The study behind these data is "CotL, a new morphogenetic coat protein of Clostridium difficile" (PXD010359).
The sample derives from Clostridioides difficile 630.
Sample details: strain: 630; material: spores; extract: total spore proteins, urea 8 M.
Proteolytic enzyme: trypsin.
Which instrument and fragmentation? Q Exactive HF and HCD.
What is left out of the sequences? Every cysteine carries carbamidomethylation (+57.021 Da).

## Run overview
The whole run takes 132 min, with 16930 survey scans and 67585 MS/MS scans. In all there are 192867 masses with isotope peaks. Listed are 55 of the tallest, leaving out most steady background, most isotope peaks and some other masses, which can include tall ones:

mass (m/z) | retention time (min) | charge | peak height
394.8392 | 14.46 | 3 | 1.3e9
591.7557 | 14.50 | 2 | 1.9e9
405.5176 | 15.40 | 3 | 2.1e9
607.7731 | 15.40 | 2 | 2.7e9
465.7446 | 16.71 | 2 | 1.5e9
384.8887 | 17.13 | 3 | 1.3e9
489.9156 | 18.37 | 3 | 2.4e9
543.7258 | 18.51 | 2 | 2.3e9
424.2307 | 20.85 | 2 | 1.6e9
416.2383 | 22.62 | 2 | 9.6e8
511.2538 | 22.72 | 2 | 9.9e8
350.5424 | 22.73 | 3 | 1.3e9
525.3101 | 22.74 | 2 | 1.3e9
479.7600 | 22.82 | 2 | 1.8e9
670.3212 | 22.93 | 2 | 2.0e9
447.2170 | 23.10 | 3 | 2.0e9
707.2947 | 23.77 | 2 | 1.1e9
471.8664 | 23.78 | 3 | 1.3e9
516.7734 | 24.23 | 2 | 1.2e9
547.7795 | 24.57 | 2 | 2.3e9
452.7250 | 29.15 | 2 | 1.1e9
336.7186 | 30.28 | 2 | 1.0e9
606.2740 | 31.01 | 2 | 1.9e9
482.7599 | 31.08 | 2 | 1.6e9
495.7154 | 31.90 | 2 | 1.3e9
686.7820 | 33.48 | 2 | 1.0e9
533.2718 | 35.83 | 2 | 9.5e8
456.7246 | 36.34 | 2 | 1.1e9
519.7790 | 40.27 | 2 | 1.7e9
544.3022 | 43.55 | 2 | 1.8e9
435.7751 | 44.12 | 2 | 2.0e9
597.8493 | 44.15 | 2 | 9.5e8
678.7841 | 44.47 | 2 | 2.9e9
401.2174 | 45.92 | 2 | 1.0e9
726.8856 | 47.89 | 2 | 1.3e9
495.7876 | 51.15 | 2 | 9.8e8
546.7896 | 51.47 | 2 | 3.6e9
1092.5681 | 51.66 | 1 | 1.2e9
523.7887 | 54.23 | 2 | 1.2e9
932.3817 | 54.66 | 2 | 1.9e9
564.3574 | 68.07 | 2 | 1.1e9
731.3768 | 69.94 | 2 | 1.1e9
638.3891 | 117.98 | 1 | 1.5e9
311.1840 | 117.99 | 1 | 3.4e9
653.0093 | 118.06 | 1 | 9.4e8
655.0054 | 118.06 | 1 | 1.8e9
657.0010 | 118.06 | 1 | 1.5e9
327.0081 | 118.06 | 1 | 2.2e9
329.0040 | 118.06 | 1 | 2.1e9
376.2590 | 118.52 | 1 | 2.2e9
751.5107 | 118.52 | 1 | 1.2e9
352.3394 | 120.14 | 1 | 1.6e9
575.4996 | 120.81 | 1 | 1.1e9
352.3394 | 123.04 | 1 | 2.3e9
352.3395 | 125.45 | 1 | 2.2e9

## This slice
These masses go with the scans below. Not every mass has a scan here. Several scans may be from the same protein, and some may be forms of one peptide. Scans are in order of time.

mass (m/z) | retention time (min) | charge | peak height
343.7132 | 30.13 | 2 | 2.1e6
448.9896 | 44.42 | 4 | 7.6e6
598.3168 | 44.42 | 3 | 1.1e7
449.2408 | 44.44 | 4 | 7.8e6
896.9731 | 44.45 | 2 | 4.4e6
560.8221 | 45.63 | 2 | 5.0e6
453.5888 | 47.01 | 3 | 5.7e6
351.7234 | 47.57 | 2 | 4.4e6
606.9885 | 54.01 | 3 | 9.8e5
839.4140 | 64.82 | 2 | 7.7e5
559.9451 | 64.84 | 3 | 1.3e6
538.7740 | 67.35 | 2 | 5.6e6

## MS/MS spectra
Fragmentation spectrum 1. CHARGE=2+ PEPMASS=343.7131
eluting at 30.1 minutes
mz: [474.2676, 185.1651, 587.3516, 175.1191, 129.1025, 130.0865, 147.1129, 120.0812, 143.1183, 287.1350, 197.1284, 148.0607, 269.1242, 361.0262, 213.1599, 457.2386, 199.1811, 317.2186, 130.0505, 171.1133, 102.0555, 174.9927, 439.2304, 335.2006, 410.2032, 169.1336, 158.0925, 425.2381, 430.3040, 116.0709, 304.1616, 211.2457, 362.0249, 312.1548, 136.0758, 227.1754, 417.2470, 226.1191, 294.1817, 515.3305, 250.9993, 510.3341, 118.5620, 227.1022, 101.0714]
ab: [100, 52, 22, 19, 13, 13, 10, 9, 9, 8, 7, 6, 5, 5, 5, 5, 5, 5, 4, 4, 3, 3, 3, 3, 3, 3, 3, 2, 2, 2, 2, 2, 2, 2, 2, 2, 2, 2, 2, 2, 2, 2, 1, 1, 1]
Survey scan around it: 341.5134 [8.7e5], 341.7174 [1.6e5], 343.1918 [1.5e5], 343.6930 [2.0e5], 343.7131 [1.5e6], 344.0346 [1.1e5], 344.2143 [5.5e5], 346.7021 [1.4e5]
Best match: none found

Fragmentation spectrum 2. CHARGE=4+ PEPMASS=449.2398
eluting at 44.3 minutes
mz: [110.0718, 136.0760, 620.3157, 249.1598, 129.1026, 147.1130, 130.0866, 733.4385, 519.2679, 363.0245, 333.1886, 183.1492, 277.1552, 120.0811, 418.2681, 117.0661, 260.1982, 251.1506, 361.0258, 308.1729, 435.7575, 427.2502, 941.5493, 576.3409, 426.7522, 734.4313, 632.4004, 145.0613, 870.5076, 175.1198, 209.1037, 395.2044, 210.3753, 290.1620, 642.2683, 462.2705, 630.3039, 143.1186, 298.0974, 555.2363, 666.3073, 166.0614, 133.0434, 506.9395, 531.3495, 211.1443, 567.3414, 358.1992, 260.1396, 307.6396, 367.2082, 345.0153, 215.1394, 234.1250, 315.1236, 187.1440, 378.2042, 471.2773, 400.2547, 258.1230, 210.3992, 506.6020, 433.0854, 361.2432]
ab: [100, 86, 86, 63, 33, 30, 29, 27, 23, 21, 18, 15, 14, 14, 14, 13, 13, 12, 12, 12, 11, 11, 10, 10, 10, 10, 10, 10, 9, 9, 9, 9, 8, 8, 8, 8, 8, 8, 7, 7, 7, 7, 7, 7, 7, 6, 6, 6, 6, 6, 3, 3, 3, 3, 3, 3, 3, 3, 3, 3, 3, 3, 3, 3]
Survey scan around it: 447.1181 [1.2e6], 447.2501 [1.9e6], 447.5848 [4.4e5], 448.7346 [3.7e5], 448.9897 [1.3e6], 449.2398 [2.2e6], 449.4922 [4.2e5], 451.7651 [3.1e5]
Best match: SGIHCSPLAHTTLGTLK via the M+1 peak
P(correct): 0.99
Fragment annotation: y1 (147.1130); y2 (260.1982); y3 (361.2432); y4 (418.2681); y5 (531.3495); y6 (632.4004); y8 (870.5076); y8^2 (435.7575); y9 (941.5493); y9^2 (471.2773); y11^2 (576.3409); b2 (145.0613); b4 (395.2044); b5 (555.2363); b6 (642.2683); y1-H2O (129.1026); y1-NH3 (130.0866); y4-H2O (400.2547); y8-H2O^2 (426.7522); y9-H2O^2 (462.2705); y11-H2O^2 (567.3414); a2 (117.0661); a4 (367.2082); int(GIH) (308.1729); imm H (110.0718); imm C(cam) (133.0434); y8-H2O^2 M+1 (427.2502)

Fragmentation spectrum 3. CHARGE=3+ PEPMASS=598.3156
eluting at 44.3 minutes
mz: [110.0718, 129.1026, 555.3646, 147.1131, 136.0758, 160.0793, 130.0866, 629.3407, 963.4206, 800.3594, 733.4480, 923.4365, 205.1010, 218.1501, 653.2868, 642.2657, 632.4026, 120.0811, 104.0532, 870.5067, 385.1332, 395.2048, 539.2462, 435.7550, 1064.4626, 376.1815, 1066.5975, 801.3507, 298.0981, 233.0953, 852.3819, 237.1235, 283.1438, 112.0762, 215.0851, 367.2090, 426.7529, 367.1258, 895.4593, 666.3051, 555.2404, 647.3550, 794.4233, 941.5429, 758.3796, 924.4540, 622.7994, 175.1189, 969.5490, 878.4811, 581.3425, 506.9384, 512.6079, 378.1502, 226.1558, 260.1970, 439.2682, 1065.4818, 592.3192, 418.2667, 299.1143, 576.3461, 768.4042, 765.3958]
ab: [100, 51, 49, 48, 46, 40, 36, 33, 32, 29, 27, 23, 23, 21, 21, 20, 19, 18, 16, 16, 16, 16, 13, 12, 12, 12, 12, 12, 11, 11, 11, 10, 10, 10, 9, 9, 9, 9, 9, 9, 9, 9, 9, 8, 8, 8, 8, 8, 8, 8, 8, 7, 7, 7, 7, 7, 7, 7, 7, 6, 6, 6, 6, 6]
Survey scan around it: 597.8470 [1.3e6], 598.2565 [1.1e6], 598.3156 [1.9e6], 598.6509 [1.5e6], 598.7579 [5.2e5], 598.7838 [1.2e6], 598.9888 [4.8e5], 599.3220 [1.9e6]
Best match: SGIHCSPLAHTTLGTLK
P(correct): 0.99
Fragment annotation: y1 (147.1131); y2 (260.1970); y4 (418.2667); y6 (632.4026); y7 (733.4480); y8 (870.5067); y8^2 (435.7550); y9 (941.5429); y11^2 (576.3461); y14^2 (768.4042); y14^3 (512.6079); b4 (395.2048); b5 (555.2404); b6 (642.2657); b9 (923.4365); y1-H2O (129.1026); y1-NH3 (130.0866); y8-H2O^2 (426.7529); b12-H2O^2 (622.7994); b15-H2O^2 (758.3796); a4 (367.2090); parent-H2O^3 (592.3192); imm H (110.0718)
Probably co-isolated: KPTGAFYIVAK (2+, m/z 597.85): y2 (218.1501); b2 (226.1558); b7 (765.3958); b8 (878.4811); y9 (969.5490); y10 (1066.5975)

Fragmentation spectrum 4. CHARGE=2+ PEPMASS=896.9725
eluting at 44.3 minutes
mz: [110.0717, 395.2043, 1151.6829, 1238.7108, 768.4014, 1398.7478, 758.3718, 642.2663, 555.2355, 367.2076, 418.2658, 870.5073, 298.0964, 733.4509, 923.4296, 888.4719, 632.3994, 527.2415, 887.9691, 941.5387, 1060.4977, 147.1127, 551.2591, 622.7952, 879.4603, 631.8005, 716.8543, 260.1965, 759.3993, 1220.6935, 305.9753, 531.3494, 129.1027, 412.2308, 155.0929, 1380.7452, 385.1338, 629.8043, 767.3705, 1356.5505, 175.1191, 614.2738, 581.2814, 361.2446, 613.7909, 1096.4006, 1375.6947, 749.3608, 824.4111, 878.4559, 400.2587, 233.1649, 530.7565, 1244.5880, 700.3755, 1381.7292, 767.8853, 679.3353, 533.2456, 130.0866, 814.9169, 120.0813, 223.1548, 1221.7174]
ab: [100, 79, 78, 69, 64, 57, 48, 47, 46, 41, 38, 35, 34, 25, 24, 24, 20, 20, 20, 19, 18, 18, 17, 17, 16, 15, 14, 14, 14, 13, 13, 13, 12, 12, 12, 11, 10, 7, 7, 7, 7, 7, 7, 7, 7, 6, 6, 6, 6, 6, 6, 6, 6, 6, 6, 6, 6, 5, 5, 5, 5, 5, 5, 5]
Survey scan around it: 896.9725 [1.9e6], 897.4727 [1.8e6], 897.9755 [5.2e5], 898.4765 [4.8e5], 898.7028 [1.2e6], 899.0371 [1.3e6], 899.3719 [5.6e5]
Same neutral mass as scan 3, in a different charge state and at about the same time. Recurring here: scan 3's y1, y2, y4, y6, y7, y8, y9 and y14^2.
Best match: SGIHCSPLAHTTLGTLK
P(correct): 0.99
Fragment annotation: y1 (147.1127); y2 (260.1965); y3 (361.2446); y4 (418.2658); y5 (531.3494); y6 (632.3994); y7 (733.4509); y8 (870.5073); y9 (941.5387); y11 (1151.6829); y12 (1238.7108); y13 (1398.7478); y14^2 (768.4014); b4 (395.2043); b5 (555.2355); b6 (642.2663); b9 (923.4296); b10 (1060.4977); b10^2 (530.7565); b11^2 (581.2814); b12^2 (631.8005); b13 (1375.6947); b14^2 (716.8543); b15^2 (767.3705); y1-H2O (129.1027); y1-NH3 (130.0866); y4-H2O (400.2587); y12-H2O (1220.6935); y13-H2O (1380.7452); y13-NH3 (1381.7292); y14-H2O^2 (759.3993); b12-H2O (1244.5880); b12-H2O^2 (622.7952); b13-H2O^2 (679.3353); b15-H2O^2 (758.3718); b16-H2O^2 (814.9169); a4 (367.2076); a5 (527.2415); a6 (614.2738); parent-H2O^2 (887.9691); int(HC) (298.0964); imm H (110.0717); parent-H2O^2 M+1 (888.4719)

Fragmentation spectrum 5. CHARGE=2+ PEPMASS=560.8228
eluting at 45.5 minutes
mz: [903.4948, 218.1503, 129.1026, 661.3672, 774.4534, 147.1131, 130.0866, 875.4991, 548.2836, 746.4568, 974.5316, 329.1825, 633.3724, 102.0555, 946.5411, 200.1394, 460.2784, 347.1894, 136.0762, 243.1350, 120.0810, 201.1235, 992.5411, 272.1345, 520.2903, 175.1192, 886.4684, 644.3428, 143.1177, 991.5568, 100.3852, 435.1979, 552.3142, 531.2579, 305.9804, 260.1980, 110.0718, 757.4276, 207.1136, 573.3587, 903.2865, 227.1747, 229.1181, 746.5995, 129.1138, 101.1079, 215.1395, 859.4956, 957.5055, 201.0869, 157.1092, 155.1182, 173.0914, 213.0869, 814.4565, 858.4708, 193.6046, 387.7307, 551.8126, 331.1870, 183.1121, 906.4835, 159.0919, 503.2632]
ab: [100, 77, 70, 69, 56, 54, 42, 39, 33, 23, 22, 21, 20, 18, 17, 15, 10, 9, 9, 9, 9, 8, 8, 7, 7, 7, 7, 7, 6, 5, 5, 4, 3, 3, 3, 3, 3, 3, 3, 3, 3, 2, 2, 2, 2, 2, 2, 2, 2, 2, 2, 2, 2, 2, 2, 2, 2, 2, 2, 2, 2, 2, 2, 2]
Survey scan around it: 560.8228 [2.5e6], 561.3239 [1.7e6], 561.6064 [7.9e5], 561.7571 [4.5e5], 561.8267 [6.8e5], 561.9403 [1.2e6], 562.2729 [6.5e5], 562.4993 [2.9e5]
Best match: RDYIILEAK
P(correct): 0.99
Fragment annotation: y1 (147.1131); y2 (218.1503); y3 (347.1894); y4 (460.2784); y5 (573.3587); b2 (272.1345); b3 (435.1979); b4 (548.2836); b5 (661.3672); b5^2 (331.1870); b6 (774.4534); b6^2 (387.7307); b7 (903.4948); b8 (974.5316); y1-H2O (129.1026); y1-NH3 (130.0866); y2-H2O (200.1394); y2-NH3 (201.1235); y3-H2O (329.1825); b4-NH3 (531.2579); b5-NH3 (644.3428); b6-NH3 (757.4276); b7-NH3 (886.4684); b8-NH3 (957.5055); a1 (129.1138); a4 (520.2903); a5 (633.3724); a6 (746.4568); a7 (875.4991); a8 (946.5411); parent-H2O^2 (551.8126); parent-NH3^2 (552.3142); int(EA-CO) (173.0914); int(EA) (201.0869); int(LE-CO) (215.1395); int(II) (227.1747); int(LE) (243.1350); imm K (101.1079); imm E (102.0555); imm Y (136.0762)

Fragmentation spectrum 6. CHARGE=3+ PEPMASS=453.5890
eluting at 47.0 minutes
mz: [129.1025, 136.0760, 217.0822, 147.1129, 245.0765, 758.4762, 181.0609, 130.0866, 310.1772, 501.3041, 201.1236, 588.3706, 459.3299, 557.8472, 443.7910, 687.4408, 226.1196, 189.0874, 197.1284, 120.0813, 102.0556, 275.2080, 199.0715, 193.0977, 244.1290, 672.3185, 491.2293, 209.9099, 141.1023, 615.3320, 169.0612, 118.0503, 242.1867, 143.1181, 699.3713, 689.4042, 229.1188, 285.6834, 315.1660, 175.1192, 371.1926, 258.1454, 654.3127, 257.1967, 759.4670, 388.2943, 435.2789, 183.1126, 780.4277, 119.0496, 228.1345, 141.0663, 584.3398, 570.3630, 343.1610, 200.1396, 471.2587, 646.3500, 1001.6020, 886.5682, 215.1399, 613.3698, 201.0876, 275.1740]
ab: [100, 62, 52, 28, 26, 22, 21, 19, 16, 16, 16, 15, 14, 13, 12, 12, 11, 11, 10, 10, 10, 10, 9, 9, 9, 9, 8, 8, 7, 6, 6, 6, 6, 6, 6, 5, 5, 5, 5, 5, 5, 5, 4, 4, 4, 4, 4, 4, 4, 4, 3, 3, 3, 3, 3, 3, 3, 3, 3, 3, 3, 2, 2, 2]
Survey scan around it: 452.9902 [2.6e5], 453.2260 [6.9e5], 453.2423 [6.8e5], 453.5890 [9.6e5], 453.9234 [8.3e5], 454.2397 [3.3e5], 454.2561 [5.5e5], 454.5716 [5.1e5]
Best match: DEIDKAVEALKK
P(correct): 0.99
Fragment annotation: y1 (147.1129); y2 (275.2080); y3 (388.2943); y4 (459.3299); y5 (588.3706); y6 (687.4408); y7 (758.4762); y8 (886.5682); y8^2 (443.7910); y9 (1001.6020); y9^2 (501.3041); y10^2 (557.8472); b2 (245.0765); b6 (672.3185); y1-H2O (129.1025); y1-NH3 (130.0866); y2-H2O (257.1967); y5-H2O (570.3630); y5-H2O^2 (285.6834); y8-NH3^2 (435.2789); y11-H2O^2 (613.3698); b6-H2O (654.3127); a2 (217.0822); int(DKA) (315.1660); int(AVEA) (371.1926); imm E (102.0556)

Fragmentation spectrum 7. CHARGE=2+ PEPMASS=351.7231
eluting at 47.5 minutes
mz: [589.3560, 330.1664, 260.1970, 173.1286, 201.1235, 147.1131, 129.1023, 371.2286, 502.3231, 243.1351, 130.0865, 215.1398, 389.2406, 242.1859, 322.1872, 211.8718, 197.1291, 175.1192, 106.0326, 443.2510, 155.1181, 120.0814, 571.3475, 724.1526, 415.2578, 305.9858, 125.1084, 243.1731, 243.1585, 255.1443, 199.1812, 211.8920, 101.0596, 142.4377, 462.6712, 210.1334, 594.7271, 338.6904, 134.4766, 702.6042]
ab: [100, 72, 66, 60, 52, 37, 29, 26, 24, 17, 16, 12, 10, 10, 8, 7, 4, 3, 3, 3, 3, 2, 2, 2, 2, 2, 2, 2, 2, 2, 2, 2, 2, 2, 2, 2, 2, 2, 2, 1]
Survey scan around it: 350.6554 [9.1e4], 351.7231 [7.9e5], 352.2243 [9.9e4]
Best match: unassigned

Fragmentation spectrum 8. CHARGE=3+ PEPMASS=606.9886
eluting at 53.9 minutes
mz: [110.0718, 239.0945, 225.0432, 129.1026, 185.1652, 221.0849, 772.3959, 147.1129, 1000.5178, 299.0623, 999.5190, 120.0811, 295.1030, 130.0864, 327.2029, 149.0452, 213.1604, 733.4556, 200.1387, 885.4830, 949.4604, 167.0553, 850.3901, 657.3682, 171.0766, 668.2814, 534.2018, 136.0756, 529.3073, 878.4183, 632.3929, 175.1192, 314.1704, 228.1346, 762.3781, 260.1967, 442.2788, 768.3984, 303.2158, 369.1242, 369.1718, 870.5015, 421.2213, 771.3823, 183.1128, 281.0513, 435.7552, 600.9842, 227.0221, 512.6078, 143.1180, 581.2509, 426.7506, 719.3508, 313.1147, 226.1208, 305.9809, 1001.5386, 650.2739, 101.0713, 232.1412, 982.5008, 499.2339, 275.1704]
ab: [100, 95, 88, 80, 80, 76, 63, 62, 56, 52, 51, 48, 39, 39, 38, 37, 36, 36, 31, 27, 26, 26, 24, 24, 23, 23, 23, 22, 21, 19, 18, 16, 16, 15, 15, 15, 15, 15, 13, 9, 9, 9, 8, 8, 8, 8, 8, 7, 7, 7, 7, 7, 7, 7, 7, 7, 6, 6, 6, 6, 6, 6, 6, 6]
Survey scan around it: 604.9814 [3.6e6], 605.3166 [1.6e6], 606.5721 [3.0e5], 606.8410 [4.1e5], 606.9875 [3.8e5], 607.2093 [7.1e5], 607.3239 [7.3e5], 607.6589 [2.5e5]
Compared with scan 4, this peptide measures about 26.01 Da heavier. The peaks in common include that scan's y1, y2, y6, y8 and y14^2. Moved by the same mass: scan 4's b4 to 421.2213, b5 to 581.2509, b6 to 668.2814, b9 to 949.4604.
Best match: [Delta:H(2)C(2)]-SGIHCSPLAHTTLGTLK
P(correct): 0.80
Fragment annotation: y1 (147.1129); y2 (260.1967); y6 (632.3929); y8 (870.5015); y8^2 (435.7552); y14^2 (768.3984); y14^3 (512.6078); b2 (171.0766); b4 (421.2213); b5 (581.2509); b6 (668.2814); b8 (878.4183); b9 (949.4604); y1-H2O (129.1026); y1-NH3 (130.0864); y8-H2O^2 (426.7506); b6-H2O (650.2739); b15-H2O^2 (771.3823); parent-H2O^3 (600.9842); imm H (110.0718)

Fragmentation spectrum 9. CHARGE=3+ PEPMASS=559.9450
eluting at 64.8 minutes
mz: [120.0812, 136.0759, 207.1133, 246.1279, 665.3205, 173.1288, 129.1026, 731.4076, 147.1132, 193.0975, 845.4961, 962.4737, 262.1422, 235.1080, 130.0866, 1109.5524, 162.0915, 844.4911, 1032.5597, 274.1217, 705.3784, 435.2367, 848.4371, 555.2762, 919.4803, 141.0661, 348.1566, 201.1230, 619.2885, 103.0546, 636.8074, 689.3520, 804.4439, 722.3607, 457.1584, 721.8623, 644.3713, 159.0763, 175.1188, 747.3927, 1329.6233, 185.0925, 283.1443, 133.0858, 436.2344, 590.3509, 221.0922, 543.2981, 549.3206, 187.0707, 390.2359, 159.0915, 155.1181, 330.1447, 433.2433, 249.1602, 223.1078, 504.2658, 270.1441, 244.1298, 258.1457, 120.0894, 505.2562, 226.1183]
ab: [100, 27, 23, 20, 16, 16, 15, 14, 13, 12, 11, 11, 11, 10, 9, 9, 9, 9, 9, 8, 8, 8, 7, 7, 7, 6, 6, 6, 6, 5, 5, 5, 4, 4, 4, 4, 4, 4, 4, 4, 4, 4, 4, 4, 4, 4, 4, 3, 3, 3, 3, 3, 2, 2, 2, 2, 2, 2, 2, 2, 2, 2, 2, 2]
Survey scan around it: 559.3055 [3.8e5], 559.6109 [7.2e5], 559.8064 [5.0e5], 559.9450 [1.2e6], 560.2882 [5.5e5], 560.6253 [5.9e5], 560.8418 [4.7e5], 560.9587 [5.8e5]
Best match: FSIGYFNTKDEIDK via the M+1 peak
P(correct): 0.99
Fragment annotation: y1 (147.1132); y2 (262.1422); y4 (504.2658); y5 (619.2885); y6 (747.3927); y7 (848.4371); y8 (962.4737); y9 (1109.5524); y9^2 (555.2762); y10^2 (636.8074); y11 (1329.6233); y11^2 (665.3205); y12^2 (721.8623); b2 (235.1080); y1-H2O (129.1026); y1-NH3 (130.0866); y2-H2O (244.1298); a2 (207.1133); int(SI-CO) (173.1288); int(GY-CO) (193.0975); int(SI) (201.1230); int(GY) (221.0922); int(SIG) (258.1457); imm F (120.0812); imm Y (136.0759); y12^2 M+1 (722.3607)

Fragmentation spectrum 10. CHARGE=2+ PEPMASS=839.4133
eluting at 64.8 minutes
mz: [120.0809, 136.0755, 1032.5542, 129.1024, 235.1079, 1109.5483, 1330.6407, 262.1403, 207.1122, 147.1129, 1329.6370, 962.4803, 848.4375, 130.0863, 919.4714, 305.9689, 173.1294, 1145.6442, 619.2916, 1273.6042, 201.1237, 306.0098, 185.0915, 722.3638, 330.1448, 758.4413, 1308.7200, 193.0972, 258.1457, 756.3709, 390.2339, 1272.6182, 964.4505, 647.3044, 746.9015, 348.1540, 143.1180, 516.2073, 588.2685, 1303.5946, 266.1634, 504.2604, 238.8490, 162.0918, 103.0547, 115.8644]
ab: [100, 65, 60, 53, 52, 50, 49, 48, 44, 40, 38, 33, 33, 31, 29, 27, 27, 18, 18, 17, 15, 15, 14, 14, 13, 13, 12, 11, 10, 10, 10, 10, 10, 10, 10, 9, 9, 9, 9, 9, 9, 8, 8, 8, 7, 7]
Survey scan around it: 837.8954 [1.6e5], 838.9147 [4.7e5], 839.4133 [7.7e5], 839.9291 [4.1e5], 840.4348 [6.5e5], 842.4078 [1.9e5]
Best match: FSIGYFNTKDEIDK via the M+1 peak
P(correct): 0.99
Fragment annotation: y1 (147.1129); y2 (262.1403); y5 (619.2916); y7 (848.4375); y8 (962.4803); y9 (1109.5483); y10 (1272.6182); y11 (1329.6370); b2 (235.1079); y1-H2O (129.1024); y1-NH3 (130.0863); y13-H2O^2 (756.3709); a2 (207.1122); int(SI-CO) (173.1294); int(SI) (201.1237); int(SIG) (258.1457); imm F (120.0809); imm Y (136.0755); y11 M+1 (1330.6407)

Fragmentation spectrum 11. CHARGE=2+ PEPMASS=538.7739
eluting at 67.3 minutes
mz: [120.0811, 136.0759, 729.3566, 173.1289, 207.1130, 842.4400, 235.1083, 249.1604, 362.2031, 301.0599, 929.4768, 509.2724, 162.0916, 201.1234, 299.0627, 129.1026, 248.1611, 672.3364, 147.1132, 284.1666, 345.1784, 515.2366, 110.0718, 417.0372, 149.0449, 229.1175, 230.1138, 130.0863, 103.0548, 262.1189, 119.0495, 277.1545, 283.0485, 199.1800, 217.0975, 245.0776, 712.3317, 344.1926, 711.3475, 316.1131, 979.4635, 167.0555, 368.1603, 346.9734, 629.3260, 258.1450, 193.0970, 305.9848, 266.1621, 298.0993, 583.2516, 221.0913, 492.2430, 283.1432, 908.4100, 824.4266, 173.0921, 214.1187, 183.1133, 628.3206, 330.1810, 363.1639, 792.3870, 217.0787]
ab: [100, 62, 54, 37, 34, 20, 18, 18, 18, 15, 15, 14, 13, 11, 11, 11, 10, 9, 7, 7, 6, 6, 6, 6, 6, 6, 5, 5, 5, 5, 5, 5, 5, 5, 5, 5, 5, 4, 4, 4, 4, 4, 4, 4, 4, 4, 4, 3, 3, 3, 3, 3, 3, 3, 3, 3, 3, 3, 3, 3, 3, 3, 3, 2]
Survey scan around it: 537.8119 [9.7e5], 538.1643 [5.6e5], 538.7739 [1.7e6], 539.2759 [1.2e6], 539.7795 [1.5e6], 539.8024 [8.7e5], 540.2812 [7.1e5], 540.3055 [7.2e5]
Best match: FSIGYFNTK
P(correct): 0.99
Fragment annotation: y1 (147.1132); y2 (248.1611); y3 (362.2031); y4 (509.2724); y5 (672.3364); y6 (729.3566); y7 (842.4400); y8 (929.4768); b2 (235.1083); y1-H2O (129.1026); y1-NH3 (130.0863); y3-H2O (344.1926); y3-NH3 (345.1784); y4-NH3 (492.2430); y6-H2O (711.3475); y6-NH3 (712.3317); y7-H2O (824.4266); b2-H2O (217.0975); b3-H2O (330.1810); a2 (207.1130); int(SI-CO) (173.1289); int(SI-H2O) (183.1133); int(GY-CO) (193.0970); int(SI) (201.1234); int(GY) (221.0913); int(SIG) (258.1450); int(FN) (262.1189); int(FNT) (363.1639); int(GYF) (368.1603); imm F (120.0811); imm Y (136.0759)

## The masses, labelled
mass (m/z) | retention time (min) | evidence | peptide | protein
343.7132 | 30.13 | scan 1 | unlabelled | -
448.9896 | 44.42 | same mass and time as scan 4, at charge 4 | SGIHCSPLAHTTLGTLK | cysteine desulfurase (Q181S2)
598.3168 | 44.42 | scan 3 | SGIHCSPLAHTTLGTLK | cysteine desulfurase (Q181S2)
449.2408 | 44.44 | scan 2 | SGIHCSPLAHTTLGTLK via the M+1 peak | cysteine desulfurase (Q181S2)
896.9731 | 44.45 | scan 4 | SGIHCSPLAHTTLGTLK | cysteine desulfurase (Q181S2)
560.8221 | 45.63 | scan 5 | RDYIILEAK | Transmembrane protein (Q181C2)
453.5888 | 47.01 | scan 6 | DEIDKAVEALKK | cysteine desulfurase (Q181S2)
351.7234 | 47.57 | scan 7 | unlabelled | -
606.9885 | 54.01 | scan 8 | [Delta:H(2)C(2)]-SGIHCSPLAHTTLGTLK (uncertain) | cysteine desulfurase (Q181S2), if the peptide is right
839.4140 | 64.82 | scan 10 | FSIGYFNTKDEIDK via the M+1 peak | cysteine desulfurase (Q181S2)
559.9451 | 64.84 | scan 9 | FSIGYFNTKDEIDK via the M+1 peak | cysteine desulfurase (Q181S2)
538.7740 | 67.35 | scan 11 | FSIGYFNTK | cysteine desulfurase (Q181S2)

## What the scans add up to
- Scans 2, 3, 4, 6, 9, 10 and 11: 4 peptides of cysteine desulfurase (CD630_36700, Q181S2). These scans cover residues 333-349 and 355-375 of its 380 residues. Scan 8 may belong here too.